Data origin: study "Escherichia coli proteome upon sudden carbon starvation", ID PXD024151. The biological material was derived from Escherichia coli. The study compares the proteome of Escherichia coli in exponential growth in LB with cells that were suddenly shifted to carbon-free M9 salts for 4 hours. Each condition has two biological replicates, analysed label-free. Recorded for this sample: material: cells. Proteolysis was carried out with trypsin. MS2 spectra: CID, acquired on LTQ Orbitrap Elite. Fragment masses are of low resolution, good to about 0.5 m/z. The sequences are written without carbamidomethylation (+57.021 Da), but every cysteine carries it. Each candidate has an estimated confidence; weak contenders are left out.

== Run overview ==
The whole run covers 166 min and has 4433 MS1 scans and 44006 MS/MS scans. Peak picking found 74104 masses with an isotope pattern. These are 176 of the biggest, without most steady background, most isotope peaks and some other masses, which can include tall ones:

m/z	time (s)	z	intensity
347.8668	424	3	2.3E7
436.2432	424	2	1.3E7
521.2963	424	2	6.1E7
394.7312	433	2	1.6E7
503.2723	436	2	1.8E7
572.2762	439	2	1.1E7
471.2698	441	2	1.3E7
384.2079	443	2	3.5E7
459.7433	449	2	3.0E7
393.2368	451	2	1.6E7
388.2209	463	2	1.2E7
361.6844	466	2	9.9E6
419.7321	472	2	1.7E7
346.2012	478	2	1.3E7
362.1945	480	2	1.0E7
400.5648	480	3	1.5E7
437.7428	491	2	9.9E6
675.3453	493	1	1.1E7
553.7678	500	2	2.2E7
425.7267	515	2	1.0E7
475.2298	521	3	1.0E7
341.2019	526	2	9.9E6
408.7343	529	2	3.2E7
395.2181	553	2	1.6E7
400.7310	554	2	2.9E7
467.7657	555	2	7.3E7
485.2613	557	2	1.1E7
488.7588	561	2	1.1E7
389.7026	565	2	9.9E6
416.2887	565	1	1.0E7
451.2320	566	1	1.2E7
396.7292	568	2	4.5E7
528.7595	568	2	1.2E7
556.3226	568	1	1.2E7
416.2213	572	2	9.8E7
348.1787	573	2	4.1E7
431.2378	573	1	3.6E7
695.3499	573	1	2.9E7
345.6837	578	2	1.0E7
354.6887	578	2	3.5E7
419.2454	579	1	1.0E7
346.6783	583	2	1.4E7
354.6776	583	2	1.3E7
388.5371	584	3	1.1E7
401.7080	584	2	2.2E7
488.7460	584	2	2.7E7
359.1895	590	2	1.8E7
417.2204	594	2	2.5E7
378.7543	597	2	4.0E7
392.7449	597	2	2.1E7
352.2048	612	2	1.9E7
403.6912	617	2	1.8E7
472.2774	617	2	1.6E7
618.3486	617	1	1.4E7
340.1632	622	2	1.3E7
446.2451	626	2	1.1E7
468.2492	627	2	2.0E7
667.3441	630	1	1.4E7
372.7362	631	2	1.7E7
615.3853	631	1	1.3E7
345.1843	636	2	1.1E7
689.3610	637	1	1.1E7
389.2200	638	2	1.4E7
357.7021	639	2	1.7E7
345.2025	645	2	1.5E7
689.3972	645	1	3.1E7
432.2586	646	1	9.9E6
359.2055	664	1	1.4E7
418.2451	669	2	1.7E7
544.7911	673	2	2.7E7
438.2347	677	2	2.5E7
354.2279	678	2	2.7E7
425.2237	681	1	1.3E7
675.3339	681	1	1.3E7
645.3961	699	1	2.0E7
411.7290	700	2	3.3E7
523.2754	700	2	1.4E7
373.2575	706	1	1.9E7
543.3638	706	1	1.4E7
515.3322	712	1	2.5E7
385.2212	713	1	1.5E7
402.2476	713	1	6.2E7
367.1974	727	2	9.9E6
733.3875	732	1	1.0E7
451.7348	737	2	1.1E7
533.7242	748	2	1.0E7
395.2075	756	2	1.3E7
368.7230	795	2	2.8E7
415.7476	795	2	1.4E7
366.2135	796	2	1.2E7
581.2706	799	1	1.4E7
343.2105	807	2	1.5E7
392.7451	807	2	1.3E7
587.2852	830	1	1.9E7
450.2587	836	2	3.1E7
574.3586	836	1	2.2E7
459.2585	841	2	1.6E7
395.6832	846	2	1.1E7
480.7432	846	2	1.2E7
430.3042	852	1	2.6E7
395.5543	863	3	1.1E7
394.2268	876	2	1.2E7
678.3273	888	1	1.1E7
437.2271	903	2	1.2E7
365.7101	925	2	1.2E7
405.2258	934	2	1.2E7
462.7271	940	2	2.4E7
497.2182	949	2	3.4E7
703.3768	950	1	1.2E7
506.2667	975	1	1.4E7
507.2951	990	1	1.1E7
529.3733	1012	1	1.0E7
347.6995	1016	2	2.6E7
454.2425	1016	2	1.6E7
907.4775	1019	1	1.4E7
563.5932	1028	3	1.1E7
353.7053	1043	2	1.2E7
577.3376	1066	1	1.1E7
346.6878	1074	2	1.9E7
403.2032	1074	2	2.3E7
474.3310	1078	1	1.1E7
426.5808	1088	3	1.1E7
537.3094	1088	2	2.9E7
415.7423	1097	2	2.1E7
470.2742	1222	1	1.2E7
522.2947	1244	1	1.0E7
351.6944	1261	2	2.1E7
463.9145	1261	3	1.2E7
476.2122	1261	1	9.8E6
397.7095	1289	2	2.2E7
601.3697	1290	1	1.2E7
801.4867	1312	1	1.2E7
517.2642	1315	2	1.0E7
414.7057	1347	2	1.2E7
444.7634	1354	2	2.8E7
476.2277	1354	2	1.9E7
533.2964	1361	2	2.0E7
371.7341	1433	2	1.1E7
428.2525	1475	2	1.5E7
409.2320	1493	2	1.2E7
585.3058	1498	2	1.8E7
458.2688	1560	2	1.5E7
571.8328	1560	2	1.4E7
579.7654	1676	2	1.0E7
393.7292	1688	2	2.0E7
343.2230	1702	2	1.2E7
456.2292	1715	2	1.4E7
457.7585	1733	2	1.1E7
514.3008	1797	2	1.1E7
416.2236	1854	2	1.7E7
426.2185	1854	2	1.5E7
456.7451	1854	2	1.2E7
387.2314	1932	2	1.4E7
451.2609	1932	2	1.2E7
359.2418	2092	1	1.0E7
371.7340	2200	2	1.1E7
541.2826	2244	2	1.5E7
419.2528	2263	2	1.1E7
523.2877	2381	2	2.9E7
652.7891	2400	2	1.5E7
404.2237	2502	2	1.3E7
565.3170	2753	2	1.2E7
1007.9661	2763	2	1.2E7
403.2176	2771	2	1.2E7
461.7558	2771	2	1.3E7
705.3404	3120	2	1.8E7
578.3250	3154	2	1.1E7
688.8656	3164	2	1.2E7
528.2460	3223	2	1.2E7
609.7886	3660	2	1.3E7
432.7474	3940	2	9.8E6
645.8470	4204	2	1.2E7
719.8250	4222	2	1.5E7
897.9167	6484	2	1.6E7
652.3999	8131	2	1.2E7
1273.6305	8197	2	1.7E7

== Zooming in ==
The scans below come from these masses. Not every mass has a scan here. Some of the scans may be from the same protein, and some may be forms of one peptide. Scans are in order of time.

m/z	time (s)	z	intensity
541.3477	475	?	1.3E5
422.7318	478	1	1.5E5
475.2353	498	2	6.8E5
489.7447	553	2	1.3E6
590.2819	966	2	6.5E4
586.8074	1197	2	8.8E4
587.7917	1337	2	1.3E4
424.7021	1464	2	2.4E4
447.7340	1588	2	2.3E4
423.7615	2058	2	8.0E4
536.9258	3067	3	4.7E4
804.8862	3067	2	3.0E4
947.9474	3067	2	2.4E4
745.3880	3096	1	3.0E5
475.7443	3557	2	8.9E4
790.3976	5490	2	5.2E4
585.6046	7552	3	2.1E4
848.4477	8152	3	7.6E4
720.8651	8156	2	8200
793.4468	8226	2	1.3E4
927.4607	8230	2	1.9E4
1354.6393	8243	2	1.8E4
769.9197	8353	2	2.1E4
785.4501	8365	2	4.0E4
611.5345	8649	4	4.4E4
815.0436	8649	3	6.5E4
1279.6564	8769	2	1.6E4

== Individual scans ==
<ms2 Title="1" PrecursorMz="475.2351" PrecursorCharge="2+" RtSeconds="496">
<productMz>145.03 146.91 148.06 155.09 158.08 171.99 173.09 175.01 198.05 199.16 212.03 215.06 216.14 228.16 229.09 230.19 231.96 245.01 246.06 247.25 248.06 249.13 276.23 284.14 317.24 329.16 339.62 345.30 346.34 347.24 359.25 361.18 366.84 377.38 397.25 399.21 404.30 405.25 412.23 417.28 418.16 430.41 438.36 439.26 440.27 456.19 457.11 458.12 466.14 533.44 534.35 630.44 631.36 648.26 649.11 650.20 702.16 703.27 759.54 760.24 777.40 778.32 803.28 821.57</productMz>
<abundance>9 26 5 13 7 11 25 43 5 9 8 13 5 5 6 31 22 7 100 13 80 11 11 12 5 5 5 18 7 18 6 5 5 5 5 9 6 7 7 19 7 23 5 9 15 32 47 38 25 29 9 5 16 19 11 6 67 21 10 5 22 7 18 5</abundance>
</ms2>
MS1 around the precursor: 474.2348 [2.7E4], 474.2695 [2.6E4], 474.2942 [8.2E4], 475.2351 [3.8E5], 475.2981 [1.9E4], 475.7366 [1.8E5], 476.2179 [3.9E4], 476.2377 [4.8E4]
Call: ATEDRETK - near certain
Fragment assignments:
- a2+, 145.03
- y1+, 146.91
- b2-H2O+, 155.09
- b2+, 173.09
- y2+, 248.06
- b3-H2O+, 284.14
- y3-H2O+, 359.25
- b4-H2O+, 399.21
- b4+, 417.28
- b4+ 13C, 418.16
- precursor-H2O++, 466.14
- y4+, 533.44
- y4+ 13C, 534.35
- y5+, 648.26
- b6+, 702.16
- b6+ 13C, 703.27
- y6-NH3+, 760.24
- y6+, 777.40
- y6+ 13C, 778.32
- b7+, 803.28

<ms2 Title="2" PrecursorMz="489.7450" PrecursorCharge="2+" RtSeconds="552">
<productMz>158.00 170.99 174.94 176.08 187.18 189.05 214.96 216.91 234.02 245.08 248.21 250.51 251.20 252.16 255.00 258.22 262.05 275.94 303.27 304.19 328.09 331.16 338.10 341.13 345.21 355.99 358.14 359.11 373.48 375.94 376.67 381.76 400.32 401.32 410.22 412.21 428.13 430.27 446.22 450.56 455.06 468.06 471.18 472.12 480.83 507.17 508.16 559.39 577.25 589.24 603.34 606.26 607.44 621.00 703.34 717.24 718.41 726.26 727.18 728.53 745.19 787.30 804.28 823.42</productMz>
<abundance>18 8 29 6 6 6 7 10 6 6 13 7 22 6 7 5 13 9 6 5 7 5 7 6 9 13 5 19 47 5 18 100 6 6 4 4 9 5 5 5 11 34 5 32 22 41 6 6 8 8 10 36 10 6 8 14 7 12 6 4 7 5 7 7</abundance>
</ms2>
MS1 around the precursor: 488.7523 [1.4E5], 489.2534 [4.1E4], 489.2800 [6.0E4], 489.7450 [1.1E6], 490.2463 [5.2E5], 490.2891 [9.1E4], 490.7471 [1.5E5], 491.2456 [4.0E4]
Call: TDRVMNSR - near certain
Fragment assignments:
- y1-NH3+, 158.00
- y1+, 174.94
- a2+, 189.05
- b2+, 216.91
- y2+, 262.05
- a3+, 345.21
- b3-NH3+, 355.99
- y3-H2O+, 358.14
- y3-NH3+ or b6++, 359.11
- y6++, 381.76
- b4-NH3+, 455.06
- b4+, 472.12
- precursor-H2O++, 480.83
- y4+, 507.17
- y4+ 13C, 508.16
- y5-NH3+, 589.24
- b5+, 603.34
- y5+, 606.26
- y5+ 13C, 607.44
- b6+, 717.24
- b6+ 13C, 718.41
- b7-NH3+, 787.30
- b7+, 804.28

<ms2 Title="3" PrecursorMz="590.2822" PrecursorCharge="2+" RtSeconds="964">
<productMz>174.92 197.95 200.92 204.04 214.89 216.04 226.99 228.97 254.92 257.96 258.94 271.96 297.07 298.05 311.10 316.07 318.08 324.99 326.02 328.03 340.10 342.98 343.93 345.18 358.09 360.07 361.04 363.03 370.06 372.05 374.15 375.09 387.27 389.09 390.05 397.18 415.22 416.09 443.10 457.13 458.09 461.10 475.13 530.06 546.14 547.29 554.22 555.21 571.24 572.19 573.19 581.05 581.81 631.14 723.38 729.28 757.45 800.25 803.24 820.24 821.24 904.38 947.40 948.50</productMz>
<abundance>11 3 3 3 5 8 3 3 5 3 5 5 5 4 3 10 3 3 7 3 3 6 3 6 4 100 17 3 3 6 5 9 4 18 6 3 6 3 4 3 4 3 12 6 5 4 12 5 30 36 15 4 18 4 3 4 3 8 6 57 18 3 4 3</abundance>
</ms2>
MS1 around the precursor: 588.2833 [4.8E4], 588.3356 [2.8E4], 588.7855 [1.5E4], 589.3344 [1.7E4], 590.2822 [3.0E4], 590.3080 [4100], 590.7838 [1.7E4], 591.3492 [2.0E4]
Call: NTFADRDAGGR - near certain
Fragment assignments:
- y1+, 174.92
- b2-H2O+, 197.95
- b2+, 216.04
- y6++, 316.07
- y4+, 360.07
- y4+ 13C, 361.04
- b3+, 363.03
- y5-H2O+, 457.13
- y5-NH3+, 458.09
- y5+, 475.13
- y6+, 631.14
- y7-NH3+, 729.28
- y8-NH3+, 800.25
- b7-NH3+, 803.24
- b7+, 820.24
- b7+ 13C, 821.24
- y9-NH3+, 947.40

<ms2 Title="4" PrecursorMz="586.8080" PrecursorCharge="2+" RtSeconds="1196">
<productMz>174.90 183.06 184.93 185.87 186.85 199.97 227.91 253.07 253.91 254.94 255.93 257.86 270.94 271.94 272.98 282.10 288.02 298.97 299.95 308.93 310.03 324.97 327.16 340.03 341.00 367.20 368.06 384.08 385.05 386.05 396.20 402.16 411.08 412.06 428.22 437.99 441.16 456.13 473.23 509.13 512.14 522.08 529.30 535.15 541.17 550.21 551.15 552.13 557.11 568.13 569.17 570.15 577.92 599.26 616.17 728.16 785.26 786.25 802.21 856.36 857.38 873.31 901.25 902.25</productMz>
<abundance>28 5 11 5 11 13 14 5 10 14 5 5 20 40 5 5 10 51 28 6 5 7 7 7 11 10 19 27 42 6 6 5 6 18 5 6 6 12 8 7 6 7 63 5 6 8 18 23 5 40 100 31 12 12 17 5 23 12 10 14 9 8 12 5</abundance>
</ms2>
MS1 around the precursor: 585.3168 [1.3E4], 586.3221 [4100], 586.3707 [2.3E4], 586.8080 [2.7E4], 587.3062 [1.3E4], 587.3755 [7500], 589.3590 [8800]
Call: DALAGESTRPR - near certain
Fragment assignments:
- y1+, 174.90
- b2+, 186.85
- y2-H2O+, 253.91
- y2-NH3+, 254.94
- y2+ or a3+, 271.94
- b3-H2O+, 282.10
- b3+, 299.95
- y3-NH3+, 411.08
- y4-NH3+, 512.14
- y4+ or y10++, 529.30
- b6+, 557.11
- precursor-H2O++, 577.92
- y5+, 616.17
- y7-NH3+, 785.26
- y7-NH3+ 13C, 786.25
- y7+, 802.21
- y8+, 873.31
- b9+, 901.25
- b9+ 13C, 902.25

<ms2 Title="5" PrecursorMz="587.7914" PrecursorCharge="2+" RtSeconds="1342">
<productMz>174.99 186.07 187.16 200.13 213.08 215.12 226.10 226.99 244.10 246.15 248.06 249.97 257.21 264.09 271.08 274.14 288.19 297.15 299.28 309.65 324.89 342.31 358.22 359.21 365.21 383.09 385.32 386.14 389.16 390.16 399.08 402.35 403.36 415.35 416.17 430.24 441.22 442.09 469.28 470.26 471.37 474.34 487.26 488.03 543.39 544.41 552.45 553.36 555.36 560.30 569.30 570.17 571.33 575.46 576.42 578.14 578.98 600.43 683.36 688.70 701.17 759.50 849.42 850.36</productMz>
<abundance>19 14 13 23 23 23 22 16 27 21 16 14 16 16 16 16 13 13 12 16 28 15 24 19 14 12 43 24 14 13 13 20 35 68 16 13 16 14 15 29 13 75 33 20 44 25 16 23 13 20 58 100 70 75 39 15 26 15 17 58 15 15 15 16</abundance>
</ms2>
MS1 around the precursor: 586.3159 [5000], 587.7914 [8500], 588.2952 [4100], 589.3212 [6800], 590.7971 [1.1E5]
Call: GDENALTAQQK - near certain
Fragment assignments:
- a3+, 274.14
- y3-H2O+, 385.32
- y3+, 403.36
- b5-H2O+, 469.28
- b5-NH3+, 470.26
- b5-NH3+ 13C, 471.37
- y4+, 474.34
- b5+, 487.26
- y5+, 575.46
- precursor-H2O++, 578.98
- b6+, 600.43
- b7-H2O+, 683.36
- y6+, 688.70
- y7+, 759.50

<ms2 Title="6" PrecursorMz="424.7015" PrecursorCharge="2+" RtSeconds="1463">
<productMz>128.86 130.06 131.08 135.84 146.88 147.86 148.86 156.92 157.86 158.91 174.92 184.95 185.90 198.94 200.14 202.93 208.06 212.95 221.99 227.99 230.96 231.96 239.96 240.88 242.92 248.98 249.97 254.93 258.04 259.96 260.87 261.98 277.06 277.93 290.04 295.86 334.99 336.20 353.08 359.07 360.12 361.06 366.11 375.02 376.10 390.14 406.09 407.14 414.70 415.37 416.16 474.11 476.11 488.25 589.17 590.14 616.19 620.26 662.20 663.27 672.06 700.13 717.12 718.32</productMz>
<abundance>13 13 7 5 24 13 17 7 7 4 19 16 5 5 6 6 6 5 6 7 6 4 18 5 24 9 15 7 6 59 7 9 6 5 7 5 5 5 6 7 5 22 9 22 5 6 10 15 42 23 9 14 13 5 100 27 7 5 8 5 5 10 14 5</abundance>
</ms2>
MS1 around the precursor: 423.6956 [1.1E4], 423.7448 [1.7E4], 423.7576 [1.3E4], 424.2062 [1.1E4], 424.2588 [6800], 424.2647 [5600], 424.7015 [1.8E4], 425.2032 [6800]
Call: MQDIADR - near certain
Fragment assignments:
- y1+, 174.92
- b2-NH3+, 242.92
- b2+, 259.96
- y2+, 290.04
- y6++, 359.07
- y3+, 361.06
- b3+, 375.02
- b3+ 13C, 376.10
- y4+, 474.11
- y5+, 589.17
- y5+ 13C, 590.14
- y6+, 717.12
- y6+ 13C, 718.32

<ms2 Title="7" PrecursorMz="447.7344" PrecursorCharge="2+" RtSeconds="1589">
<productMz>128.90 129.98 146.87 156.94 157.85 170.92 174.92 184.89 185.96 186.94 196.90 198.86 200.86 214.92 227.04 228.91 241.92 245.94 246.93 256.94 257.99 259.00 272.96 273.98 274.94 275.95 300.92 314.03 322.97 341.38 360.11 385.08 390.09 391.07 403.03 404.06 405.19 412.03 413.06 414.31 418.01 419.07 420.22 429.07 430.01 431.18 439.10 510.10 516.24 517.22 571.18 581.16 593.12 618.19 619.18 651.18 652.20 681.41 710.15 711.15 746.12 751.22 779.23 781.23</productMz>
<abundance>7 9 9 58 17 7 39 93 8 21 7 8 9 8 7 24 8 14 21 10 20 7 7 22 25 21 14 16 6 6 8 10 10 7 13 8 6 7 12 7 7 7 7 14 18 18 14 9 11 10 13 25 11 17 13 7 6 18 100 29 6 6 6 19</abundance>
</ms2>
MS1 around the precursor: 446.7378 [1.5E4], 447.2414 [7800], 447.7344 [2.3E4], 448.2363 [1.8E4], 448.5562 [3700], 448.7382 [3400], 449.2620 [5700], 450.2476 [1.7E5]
Call: LAEAAYEK - near certain
Fragment assignments:
- y1-H2O+, 128.90
- y1-NH3+, 129.98
- y1+, 146.87
- a2+, 156.94
- b2+, 184.89
- y2-H2O+, 257.99
- b3+, 314.03
- b4+, 385.08
- y3+, 439.10
- y4+, 510.10
- y5+, 581.16
- y6+, 710.15
- y6+ 13C, 711.15
- y7+, 781.23

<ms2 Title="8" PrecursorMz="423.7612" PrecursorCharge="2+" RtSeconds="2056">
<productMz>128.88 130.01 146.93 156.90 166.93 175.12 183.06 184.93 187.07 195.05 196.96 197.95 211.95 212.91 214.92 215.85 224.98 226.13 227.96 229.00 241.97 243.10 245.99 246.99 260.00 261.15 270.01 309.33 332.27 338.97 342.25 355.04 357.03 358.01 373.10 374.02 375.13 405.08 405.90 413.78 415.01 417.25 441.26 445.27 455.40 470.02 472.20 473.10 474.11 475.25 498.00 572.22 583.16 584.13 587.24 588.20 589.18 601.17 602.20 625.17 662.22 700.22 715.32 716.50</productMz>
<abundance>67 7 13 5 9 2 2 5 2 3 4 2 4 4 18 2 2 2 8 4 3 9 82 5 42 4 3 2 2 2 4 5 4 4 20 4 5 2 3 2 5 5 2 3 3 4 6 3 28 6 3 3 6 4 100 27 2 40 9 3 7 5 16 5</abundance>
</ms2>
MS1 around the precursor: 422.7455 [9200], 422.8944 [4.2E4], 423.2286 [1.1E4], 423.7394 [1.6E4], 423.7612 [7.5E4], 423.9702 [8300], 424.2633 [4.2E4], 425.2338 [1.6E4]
Call: MKIVEVK - near certain
Fragment assignments:
- y1-H2O+, 128.88
- y1+, 146.93
- b2-H2O+, 241.97
- b2-NH3+, 243.10
- y2+, 245.99
- b2+, 260.00
- b3-H2O+, 355.04
- y3-H2O+, 357.03
- b3+, 373.10
- b3+ 13C, 374.02
- y3+, 375.13
- b4+, 472.20
- y4+, 474.11
- y4+ 13C, 475.25
- b5-H2O+, 583.16
- y5+, 587.24
- y5+ 13C, 588.20
- b5+, 601.17
- b5+ 13C, 602.20
- b6+, 700.22
- y6+, 715.32
- y6+ 13C, 716.50

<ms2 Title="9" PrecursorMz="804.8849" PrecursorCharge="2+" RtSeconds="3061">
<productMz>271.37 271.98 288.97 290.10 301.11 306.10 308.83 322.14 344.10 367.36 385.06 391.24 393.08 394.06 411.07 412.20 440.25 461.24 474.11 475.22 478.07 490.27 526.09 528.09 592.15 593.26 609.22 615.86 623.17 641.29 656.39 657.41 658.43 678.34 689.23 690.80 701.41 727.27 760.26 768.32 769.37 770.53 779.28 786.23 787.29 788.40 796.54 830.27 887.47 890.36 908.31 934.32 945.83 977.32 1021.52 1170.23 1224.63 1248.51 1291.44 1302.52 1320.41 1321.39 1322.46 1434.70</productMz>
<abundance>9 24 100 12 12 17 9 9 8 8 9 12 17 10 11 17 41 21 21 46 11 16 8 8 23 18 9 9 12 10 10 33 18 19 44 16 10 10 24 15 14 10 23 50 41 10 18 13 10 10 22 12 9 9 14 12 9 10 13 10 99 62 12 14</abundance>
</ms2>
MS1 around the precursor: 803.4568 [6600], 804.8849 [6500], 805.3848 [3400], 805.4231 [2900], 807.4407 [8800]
Call: VMNSRLEFNNDNR - near certain
Fragment assignments:
- y2-NH3+, 271.98
- y2+, 288.97
- b6+, 701.41
- y6+, 779.28
- b7+, 830.27
- y7-H2O+, 890.36
- y7+, 908.31
- b8+, 977.32
- y8+, 1021.52
- b11-H2O+, 1302.52
- b11+, 1320.41
- b11+ 13C, 1321.39
- b12+, 1434.70

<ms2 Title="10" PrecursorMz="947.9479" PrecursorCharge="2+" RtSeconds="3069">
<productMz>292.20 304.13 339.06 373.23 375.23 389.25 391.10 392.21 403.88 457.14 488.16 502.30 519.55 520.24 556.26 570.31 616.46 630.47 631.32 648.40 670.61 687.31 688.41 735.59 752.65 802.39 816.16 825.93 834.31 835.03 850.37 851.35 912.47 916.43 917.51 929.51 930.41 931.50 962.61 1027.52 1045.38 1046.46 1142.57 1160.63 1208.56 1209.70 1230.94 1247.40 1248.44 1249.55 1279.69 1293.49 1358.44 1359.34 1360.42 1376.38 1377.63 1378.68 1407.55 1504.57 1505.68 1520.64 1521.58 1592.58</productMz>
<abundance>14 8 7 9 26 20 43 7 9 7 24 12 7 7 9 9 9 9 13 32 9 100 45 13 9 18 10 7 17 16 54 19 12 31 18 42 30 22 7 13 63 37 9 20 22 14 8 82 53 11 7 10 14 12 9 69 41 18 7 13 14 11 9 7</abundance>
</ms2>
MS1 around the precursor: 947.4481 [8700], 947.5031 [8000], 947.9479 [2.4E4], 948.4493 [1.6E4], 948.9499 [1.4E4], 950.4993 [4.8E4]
Call: NLYKESDENDAQIAER - near certain
Fragment assignments:
- y2+, 304.13
- b3-H2O+, 373.23
- y3+, 375.23
- b3+, 391.10
- b3+ 13C, 392.21
- y4+, 488.16
- b4-NH3+, 502.30
- b4+, 519.55
- y5+, 616.46
- b5-H2O+, 630.47
- b5-NH3+, 631.32
- b5+, 648.40
- y6+, 687.31
- y6+ 13C, 688.41
- b6+, 735.59
- y7+, 802.39
- y14++, 834.31
- b7+, 850.37
- b7+ 13C, 851.35
- y8+, 916.43
- y8+ 13C, 917.51
- b8-NH3+, 962.61
- y9-H2O+, 1027.52
- y9+, 1045.38
- y9+ 13C, 1046.46
- y10-H2O+, 1142.57
- y10+, 1160.63
- b10+, 1208.56
- b10+ 13C, 1209.70
- y11+, 1247.40
- y11+ 13C, 1248.44
- b11+, 1279.69
- y12+, 1376.38
- b12+, 1407.55
- y13+, 1504.57
- y13+ 13C, 1505.68
- b13+, 1520.64
- b13+ 13C, 1521.58

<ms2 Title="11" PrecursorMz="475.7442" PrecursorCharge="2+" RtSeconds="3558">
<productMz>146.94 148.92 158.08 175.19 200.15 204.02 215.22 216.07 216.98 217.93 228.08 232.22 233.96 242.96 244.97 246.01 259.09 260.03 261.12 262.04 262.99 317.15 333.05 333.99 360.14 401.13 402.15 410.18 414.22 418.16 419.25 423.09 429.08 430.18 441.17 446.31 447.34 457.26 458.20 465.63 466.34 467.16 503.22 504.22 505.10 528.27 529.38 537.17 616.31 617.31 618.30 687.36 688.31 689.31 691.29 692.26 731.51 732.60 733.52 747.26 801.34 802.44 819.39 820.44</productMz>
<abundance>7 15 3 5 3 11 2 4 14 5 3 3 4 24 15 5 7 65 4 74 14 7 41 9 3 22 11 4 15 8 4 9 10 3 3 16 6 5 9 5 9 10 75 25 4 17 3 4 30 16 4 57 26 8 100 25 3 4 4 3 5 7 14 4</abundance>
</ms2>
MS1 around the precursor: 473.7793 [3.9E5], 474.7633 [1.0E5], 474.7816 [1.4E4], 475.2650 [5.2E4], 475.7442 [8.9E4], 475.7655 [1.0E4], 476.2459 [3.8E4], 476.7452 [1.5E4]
Call: MQYNPLGK - near certain
Fragment assignments:
- y1+, 146.94
- y2+, 204.02
- b2-NH3+, 242.96
- b2+, 260.03
- y3+, 317.15
- y7++, 410.18
- y4+, 414.22
- b3+, 423.09
- y5+, 528.27
- y5+ 13C, 529.38
- b4+, 537.17
- y6+, 691.29
- y6+ 13C, 692.26
- b6+, 747.26
- y7-H2O+, 801.34
- y7-NH3+, 802.44
- y7+, 819.39
- y7+ 13C, 820.44

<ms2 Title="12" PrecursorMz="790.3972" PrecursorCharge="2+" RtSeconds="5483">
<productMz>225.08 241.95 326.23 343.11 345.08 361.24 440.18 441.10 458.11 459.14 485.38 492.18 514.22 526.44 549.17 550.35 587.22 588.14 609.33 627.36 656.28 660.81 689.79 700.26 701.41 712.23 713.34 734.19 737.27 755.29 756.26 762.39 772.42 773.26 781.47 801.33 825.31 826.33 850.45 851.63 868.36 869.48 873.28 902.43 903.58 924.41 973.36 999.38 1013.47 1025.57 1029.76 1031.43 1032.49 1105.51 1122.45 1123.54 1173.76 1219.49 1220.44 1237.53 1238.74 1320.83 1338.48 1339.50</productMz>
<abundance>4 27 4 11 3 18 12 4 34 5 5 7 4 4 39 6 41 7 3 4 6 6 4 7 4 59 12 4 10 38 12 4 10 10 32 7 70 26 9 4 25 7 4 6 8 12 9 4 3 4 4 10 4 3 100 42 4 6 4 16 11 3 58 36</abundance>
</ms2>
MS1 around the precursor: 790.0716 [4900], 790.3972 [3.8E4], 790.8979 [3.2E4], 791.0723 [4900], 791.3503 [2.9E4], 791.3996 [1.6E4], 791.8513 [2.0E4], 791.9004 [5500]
Call: LQTDPTVIYGMGER - near certain
Fragment assignments:
- b2-NH3+, 225.08
- b2+, 241.95
- b3-NH3+, 326.23
- b3+, 343.11
- y3+, 361.24
- b4-H2O+, 440.18
- b4+, 458.11
- b4+ 13C, 459.14
- y4+, 492.18
- y5+, 549.17
- y5+ 13C, 550.35
- b6+, 656.28
- y6+, 712.23
- y6+ 13C, 713.34
- b7-H2O+, 737.27
- b7+, 755.29
- b7+ 13C, 756.26
- precursor-H2O++, 781.47
- y7+, 825.31
- y7+ 13C, 826.33
- b8-H2O+, 850.45
- b8-H2O+ 13C, 851.63
- b8+, 868.36
- b8+ 13C, 869.48
- y8+, 924.41
- b9-H2O+, 1013.47
- y9+, 1025.57
- b9+, 1031.43
- b9+ 13C, 1032.49
- y10-NH3+, 1105.51
- y10+, 1122.45
- y10+ 13C, 1123.54
- y11+, 1237.53
- y12+, 1338.48
- y12+ 13C, 1339.50

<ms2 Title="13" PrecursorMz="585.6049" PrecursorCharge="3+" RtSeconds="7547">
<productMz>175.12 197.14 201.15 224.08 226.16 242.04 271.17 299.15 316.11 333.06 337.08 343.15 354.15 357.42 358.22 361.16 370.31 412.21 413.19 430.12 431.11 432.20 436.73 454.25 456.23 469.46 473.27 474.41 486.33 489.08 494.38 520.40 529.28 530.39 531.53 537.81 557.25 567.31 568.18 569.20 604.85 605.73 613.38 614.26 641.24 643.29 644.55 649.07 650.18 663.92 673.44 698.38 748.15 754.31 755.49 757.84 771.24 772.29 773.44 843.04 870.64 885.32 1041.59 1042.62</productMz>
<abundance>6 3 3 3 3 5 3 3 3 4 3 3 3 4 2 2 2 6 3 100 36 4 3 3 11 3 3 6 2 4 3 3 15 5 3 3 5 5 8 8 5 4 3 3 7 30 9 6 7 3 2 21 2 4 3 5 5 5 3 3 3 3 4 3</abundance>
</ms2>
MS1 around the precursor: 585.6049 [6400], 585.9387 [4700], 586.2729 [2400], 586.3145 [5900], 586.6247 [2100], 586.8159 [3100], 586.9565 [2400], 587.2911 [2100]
Call: AGLGMMDGVLENVPSAR and a calcium ion in place of two protons (+37.947 Da), position not fixed by the fragments - very likely
Fragment assignments:
- y1+, 175.12
- b3-H2O+, 224.08
- b3+, 242.04
- b4+, 299.15
- y3-NH3+, 316.11
- y3+, 333.06
- b5+ or y4+, 430.12
- y5+, 529.28
- y5+ 13C, 530.39
- y6+, 643.29
- y7-H2O+, 754.31
- y7-H2O+ 13C, 755.49
- b8+, 771.24
- y8+, 885.32
- y10+, 1041.59

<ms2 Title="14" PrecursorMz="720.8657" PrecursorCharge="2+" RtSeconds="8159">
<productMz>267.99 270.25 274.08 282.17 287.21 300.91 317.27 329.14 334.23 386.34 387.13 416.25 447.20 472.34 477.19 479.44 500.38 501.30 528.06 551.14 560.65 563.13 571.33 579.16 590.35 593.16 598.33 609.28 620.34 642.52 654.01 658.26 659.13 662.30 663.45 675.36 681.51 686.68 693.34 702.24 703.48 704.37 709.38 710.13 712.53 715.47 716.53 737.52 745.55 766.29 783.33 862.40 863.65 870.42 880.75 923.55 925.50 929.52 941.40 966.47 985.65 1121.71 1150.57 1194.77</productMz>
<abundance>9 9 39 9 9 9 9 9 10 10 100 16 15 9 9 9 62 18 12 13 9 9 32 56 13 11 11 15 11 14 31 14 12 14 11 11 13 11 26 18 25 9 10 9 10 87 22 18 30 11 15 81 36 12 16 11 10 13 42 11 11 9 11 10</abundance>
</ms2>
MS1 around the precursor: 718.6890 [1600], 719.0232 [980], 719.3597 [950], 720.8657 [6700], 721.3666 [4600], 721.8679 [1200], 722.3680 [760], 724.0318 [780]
Call: DANDYFGSALLRV - near certain
Fragment assignments:
- y2+, 274.08
- b3+, 300.91
- y3+, 387.13
- b4+, 416.25
- y4+, 500.38
- y4+ 13C, 501.30
- a5+, 551.14
- y5+, 571.33
- b5+, 579.16
- y6+, 658.26
- y7+, 715.47
- y7+ 13C, 716.53
- b7-NH3+, 766.29
- b7+, 783.33
- y8+, 862.40
- b8+, 870.42
- b9+, 941.40

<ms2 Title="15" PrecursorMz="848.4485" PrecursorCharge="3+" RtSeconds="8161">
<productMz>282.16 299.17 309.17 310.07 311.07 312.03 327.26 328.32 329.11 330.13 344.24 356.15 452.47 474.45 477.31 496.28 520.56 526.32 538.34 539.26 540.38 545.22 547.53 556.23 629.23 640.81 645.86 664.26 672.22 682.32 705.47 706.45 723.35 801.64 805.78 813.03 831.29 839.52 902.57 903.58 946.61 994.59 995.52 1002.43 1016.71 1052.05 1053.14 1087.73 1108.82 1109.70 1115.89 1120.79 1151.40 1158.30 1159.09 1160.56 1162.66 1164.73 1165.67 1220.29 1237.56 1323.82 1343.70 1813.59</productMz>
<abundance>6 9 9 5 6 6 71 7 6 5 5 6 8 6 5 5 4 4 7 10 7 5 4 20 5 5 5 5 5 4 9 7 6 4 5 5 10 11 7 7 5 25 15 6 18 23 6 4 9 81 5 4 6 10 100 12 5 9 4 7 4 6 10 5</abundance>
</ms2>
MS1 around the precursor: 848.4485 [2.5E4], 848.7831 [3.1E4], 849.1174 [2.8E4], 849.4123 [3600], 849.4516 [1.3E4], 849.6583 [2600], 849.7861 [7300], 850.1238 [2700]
Call: NIVNDPSVVFDDIVTNEQIQKR - near certain
Fragment assignments:
- a3+, 299.17
- b3-H2O+, 309.17
- b3+, 327.26
- y4-H2O+, 526.32
- b5-H2O+, 538.34
- b5-NH3+, 539.26
- b5+, 556.23
- b7-NH3+, 723.35
- y6+, 801.64
- b8+, 839.52
- y15++, 902.57
- y17++, 994.59
- y8+, 1016.71
- y18++, 1052.05
- y19++, 1108.82
- y20++, 1159.09
- y11+, 1343.70

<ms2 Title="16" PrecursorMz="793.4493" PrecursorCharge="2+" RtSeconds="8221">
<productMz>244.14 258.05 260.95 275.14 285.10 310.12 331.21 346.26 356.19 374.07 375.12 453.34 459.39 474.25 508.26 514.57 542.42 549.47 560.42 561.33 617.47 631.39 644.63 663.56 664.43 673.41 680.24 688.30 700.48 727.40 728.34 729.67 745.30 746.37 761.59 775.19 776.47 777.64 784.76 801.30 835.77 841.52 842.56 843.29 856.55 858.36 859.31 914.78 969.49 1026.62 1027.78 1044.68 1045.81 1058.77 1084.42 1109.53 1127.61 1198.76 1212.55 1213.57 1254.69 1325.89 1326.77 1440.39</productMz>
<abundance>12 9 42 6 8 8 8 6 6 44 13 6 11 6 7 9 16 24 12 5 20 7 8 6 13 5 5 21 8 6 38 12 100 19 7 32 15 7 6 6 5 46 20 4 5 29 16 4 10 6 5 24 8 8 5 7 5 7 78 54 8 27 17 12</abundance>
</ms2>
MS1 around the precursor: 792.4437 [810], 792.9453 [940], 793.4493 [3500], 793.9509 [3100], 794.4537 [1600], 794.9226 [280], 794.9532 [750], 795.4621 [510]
Call: LM(ox)LPAWLGAGTALQK - near certain
Fragment assignments:
- y2-NH3+, 258.05
- b2+, 260.95
- y2+, 275.14
- a3+, 346.26
- b3-H2O+, 356.19
- b3+, 374.07
- b3+ 13C, 375.12
- b4-H2O+, 453.34
- y4+, 459.39
- b5+ or y5-H2O+, 542.42
- y11-H2O++, 549.47
- y5+, 560.42
- y5+ 13C, 561.33
- y6+, 617.47
- y13++, 663.56
- y7+, 688.30
- a6+, 700.48
- y8-H2O+, 727.40
- b6+, 728.34
- y8+, 745.30
- y8+ 13C, 746.37
- b7+, 841.52
- b7+ 13C, 842.56
- y9+, 858.36
- y9+ 13C, 859.31
- b9+, 969.49
- y10+, 1044.68
- y10+ 13C, 1045.81
- b11-H2O+, 1109.53
- b11+, 1127.61
- b12+, 1198.76
- y12+, 1212.55
- y12+ 13C, 1213.57
- y13+, 1325.89
- y13+ 13C, 1326.77

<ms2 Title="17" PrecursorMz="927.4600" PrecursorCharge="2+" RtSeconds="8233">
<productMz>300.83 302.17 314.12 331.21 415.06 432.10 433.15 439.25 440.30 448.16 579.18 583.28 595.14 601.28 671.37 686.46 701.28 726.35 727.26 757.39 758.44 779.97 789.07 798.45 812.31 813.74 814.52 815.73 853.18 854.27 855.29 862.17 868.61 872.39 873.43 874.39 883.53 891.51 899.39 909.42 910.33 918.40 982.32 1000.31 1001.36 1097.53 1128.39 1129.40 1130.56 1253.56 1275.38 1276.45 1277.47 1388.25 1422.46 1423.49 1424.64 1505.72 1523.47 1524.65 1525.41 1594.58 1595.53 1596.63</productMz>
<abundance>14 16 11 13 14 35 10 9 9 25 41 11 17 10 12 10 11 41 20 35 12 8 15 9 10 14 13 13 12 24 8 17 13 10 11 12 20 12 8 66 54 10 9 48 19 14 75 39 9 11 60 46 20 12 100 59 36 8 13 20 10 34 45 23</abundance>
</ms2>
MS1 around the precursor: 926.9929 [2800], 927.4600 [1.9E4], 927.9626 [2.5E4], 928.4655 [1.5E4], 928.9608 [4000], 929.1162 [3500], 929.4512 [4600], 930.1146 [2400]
Call: TADEALRDGAQFFTAQL - near certain
Fragment assignments:
- y3-NH3+, 314.12
- y4-NH3+, 415.06
- y4+, 432.10
- y4+ 13C, 433.15
- y5+, 579.18
- b6-H2O+, 583.28
- b6+, 601.28
- y6+, 726.35
- y6+ 13C, 727.26
- b7+, 757.39
- b7+ 13C, 758.44
- y7+, 854.27
- b8+, 872.39
- precursor-H2O++, 918.40
- y9+, 982.32
- b10+, 1000.31
- b10+ 13C, 1001.36
- y10+, 1097.53
- b11+, 1128.39
- b11+ 13C, 1129.40
- y11+, 1253.56
- b12+, 1275.38
- b12+ 13C, 1276.45
- b13+, 1422.46
- b13+ 13C, 1423.49
- b14+, 1523.47
- b15+, 1594.58

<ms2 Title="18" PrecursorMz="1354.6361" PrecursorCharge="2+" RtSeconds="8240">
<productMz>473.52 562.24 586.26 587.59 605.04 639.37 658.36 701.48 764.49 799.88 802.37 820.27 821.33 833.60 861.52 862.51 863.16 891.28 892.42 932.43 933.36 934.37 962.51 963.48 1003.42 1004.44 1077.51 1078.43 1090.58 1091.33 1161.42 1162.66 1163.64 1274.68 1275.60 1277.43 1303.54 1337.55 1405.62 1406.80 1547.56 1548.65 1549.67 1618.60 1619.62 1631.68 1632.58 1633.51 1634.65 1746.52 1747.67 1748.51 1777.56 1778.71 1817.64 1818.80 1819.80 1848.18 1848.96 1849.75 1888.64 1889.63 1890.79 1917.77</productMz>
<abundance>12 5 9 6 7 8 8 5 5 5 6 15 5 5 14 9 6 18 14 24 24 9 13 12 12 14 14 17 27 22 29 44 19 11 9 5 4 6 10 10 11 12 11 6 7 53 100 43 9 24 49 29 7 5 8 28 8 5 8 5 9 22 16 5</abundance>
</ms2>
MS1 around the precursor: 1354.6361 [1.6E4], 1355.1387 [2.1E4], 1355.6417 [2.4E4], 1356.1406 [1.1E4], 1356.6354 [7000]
Call: EVVEEAYAADPEMIASAACDIQAVR - near certain
Fragment assignments:
- y5+ or b5+, 586.26
- b6-H2O+, 639.37
- y6+, 701.48
- b7-H2O+, 802.37
- b7+, 820.27
- b7+ 13C, 821.33
- y7+, 861.52
- y7+ 13C, 862.51
- a8+, 863.16
- b8+, 891.28
- y8+, 932.43
- b9+, 962.51
- y9+, 1003.42
- b10+, 1077.51
- y10+, 1090.58
- y11+, 1161.42
- y12+, 1274.68
- y12+ 13C, 1275.60
- b12+, 1303.54
- y13+, 1405.62
- y13+ 13C, 1406.80
- b14+, 1547.56
- b14+ 13C, 1548.65
- b15+, 1618.60
- y15+, 1631.68
- y16+, 1746.52
- y17+, 1817.64
- y18+, 1888.64

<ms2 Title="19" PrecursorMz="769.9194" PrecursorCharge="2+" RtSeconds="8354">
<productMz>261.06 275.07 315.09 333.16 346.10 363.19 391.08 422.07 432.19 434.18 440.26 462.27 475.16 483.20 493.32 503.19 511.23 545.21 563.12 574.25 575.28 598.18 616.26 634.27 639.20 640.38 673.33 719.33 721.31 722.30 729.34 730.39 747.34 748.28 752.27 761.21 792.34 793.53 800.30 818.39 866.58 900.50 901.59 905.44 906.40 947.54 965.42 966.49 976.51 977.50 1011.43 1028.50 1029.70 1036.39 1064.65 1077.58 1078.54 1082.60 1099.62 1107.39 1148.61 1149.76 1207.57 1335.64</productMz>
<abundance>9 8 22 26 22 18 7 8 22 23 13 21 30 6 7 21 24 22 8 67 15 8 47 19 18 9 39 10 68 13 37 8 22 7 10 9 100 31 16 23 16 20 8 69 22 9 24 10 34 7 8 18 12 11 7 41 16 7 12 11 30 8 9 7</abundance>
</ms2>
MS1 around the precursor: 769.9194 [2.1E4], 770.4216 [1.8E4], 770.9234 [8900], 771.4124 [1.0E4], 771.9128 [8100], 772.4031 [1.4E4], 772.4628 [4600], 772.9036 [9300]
Call: GIGYATALAFVEAGAK - near certain
Fragment assignments:
- y3+, 275.07
- y4+, 346.10
- a4+, 363.19
- b4+, 391.08
- a5+, 434.18
- b5+, 462.27
- y5+, 475.16
- b6-H2O+, 545.21
- b6+, 563.12
- y6+, 574.25
- y6+ 13C, 575.28
- b7-H2O+, 616.26
- b7+, 634.27
- a8+, 719.33
- y7+, 721.31
- y7+ 13C, 722.30
- b8-H2O+, 729.34
- b8-H2O+ 13C, 730.39
- b8+, 747.34
- b8+ 13C, 748.28
- y8+, 792.34
- y8+ 13C, 793.53
- b9-H2O+, 800.30
- b9+, 818.39
- y9+, 905.44
- y9+ 13C, 906.40
- b10+, 965.42
- b10+ 13C, 966.49
- y10+, 976.51
- y10+ 13C, 977.50
- b11+, 1064.65
- y11+, 1077.58
- y11+ 13C, 1078.54
- y12+, 1148.61
- y12+ 13C, 1149.76

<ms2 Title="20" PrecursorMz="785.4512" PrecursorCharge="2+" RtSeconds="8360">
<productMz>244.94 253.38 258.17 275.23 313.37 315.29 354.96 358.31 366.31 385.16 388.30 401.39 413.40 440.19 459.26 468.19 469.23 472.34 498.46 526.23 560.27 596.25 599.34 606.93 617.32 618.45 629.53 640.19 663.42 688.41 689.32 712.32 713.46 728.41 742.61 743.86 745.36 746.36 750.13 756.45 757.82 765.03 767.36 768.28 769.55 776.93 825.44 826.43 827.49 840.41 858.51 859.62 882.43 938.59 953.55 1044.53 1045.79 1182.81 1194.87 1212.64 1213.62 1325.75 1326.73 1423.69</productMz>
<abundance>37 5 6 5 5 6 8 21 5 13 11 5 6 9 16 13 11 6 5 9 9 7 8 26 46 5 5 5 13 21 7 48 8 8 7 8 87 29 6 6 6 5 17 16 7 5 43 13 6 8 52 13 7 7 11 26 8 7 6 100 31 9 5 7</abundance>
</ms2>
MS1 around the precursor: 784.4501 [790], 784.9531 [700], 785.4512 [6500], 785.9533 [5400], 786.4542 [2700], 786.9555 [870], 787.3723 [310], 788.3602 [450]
Compared with scan 16, this peptide measures about 16.00 Da lighter. Recurring here: that scan's y6+, y7+, y8+, y9+, y10+, y12+, y13+ and y13++. Shifted by that mass: that scan's b2+ to 244.94, b3+ to 358.31, b6+ to 712.32, b7+ to 825.44, b9+ to 953.55.
Call: LMLPAWLGAGTALQK - near certain
Fragment assignments:
- b2+, 244.94
- y2-NH3+, 258.17
- y2+, 275.23
- b3+, 358.31
- y3+, 388.30
- y4+, 459.26
- b5+, 526.23
- y5+, 560.27
- y6-H2O+, 599.34
- y12++, 606.93
- y6+, 617.32
- y6+ 13C, 618.45
- y13++, 663.42
- y7+, 688.41
- y7+ 13C, 689.32
- b6+, 712.32
- b6+ 13C, 713.46
- y8-NH3+, 728.41
- y8+, 745.36
- y8+ 13C, 746.36
- b7+, 825.44
- b7+ 13C, 826.43
- y9-H2O+, 840.41
- y9+, 858.51
- y9+ 13C, 859.62
- b8+, 882.43
- b9+, 953.55
- y10+, 1044.53
- y12+, 1212.64
- y12+ 13C, 1213.62
- y13+, 1325.75
- y13+ 13C, 1326.73
- b14+, 1423.69

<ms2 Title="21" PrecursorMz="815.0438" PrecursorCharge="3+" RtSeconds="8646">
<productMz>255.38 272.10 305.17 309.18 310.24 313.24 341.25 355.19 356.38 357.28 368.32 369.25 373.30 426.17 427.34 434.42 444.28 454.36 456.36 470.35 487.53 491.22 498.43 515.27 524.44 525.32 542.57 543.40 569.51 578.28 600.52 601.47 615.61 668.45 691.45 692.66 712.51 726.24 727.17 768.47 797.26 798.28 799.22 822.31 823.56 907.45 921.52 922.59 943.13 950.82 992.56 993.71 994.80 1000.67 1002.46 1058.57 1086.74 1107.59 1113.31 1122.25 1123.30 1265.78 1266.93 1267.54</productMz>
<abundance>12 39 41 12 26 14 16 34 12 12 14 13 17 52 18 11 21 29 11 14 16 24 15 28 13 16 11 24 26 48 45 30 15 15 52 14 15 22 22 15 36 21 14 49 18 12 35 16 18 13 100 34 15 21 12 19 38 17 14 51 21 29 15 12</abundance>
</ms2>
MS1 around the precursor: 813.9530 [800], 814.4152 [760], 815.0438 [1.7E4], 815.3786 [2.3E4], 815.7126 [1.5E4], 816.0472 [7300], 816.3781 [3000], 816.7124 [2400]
Call: AEAGDVANAILDGTDAVMLSGESAK with a potassium ion in place of a proton (+37.956 Da) (unlocalised) - very likely
Fragment assignments:
- b3+, 272.10
- y3+, 305.17
- b5-H2O+, 426.17
- b5-H2O+ 13C, 427.34
- b5+, 444.28
- y5+, 491.22
- a6+, 515.27
- b6-H2O+, 525.32
- b6+, 543.40
- y6+, 578.28
- y7+, 691.45
- b15++, 726.24
- y8+, 822.31
- y9+, 921.52
- y9+ 13C, 922.59
- y19++, 950.82
- y10+, 992.56
- y10+ 13C, 993.71
- y20++, 1000.67
- y22++, 1086.74
- y11+, 1107.59
- y23++, 1122.25

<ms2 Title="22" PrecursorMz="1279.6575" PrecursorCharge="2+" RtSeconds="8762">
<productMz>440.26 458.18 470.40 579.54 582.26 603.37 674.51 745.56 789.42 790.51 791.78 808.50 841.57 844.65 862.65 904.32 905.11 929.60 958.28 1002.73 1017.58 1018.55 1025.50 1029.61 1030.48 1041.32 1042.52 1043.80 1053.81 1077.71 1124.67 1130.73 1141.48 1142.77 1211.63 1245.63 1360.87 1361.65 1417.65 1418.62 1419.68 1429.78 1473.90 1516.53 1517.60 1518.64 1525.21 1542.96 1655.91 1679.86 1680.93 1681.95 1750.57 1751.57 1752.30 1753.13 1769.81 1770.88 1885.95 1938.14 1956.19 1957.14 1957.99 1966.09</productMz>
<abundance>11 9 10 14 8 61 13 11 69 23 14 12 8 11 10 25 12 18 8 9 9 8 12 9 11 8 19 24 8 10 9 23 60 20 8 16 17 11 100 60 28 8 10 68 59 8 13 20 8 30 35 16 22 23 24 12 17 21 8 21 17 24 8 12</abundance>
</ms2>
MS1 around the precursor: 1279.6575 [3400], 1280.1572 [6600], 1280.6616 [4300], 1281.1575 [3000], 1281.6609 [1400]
Call: LAIAPENVAYVGDDLIDWPVMEK - near certain
Fragment assignments:
- y5+, 603.37
- y6+, 789.42
- b8+, 808.50
- y7+, 904.32
- y8+, 1017.58
- b10-NH3+, 1025.50
- b10+, 1042.52
- b11-NH3+, 1124.67
- y9+, 1130.73
- b11+, 1141.48
- y10+, 1245.63
- y12+, 1417.65
- y12+ 13C, 1418.62
- y13+, 1516.53
- y13+ 13C, 1517.60
- y14+, 1679.86
- y14+ 13C, 1680.93
- y15+, 1750.57
- y15+ 13C, 1751.57
- b17+, 1769.81
- b17+ 13C, 1770.88
- b18+, 1956.19
- b18+ 13C, 1957.14

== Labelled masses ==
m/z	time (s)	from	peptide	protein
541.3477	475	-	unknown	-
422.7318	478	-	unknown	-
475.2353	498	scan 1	ATEDRETK	yhbY
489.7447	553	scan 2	TDRVMNSR	pykF
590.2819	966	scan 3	NTFADRDAGGR	gudD
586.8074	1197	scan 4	DALAGESTRPR	zntB
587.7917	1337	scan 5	GDENALTAQQK	ccp
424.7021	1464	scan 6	MQDIADR	zntB
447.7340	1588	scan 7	LAEAAYEK	gudD
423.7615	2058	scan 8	MKIVEVK	upp
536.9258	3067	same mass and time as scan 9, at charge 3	VMNSRLEFNNDNR	pykF
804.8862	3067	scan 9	VMNSRLEFNNDNR	pykF
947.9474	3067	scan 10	NLYKESDENDAQIAER	yajO
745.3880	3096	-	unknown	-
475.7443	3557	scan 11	MQYNPLGK	yajO
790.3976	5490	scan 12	LQTDPTVIYGMGER	mltG
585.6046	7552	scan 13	AGLGMMDGVLENVPSAR with a calcium ion in place of two protons (+37.947 Da) (unlocalised)	upp
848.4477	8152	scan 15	NIVNDPSVVFDDIVTNEQIQKR	nrdB
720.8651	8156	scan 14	DANDYFGSALLRV	efeB
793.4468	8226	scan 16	LM(ox)LPAWLGAGTALQK	ppc
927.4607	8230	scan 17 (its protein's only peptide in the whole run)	TADEALRDGAQFFTAQL	aes (rests on one peptide)
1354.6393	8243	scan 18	EVVEEAYAADPEMIASAACDIQAVR	cysE
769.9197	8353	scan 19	GIGYATALAFVEAGAK	entA
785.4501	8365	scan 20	LMLPAWLGAGTALQK	ppc
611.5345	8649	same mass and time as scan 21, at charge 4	AEAGDVANAILDGTDAVMLSGESAK with a potassium ion in place of a proton (+37.956 Da) (unlocalised)	pykF
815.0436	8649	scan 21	AEAGDVANAILDGTDAVMLSGESAK with a potassium ion in place of a proton (+37.956 Da); the site is not settled	pykF
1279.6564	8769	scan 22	LAIAPENVAYVGDDLIDWPVMEK	kdsC

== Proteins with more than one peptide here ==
- Scans 2, 9 and 21: 3 peptides of Pyruvate kinase I (pykF, P0AD62). These scans cover residues 293-317 and 335-350 of its 470 residues.
- Scans 3 and 7: 2 peptides of Glucarate dehydratase (gudD, P0AES3). These scans cover residues 89-99 and 191-198 of its 446 residues.
- Scans 4 and 6: 2 peptides of Zinc transport protein ZntB (zntB, P64425). These scans cover residues 68-78 and 227-233 of its 327 residues.
- Scans 8 and 13: 2 peptides of Uracil phosphoribosyltransferase (upp, P0A8F2). These scans cover residues 1-7 and 79-95 of its 208 residues.
- Scans 10 and 11: 2 peptides of 1-deoxyxylulose-5-phosphate synthase YajO (yajO, P77735). These scans cover residues 1-8 and 238-253 of its 324 residues.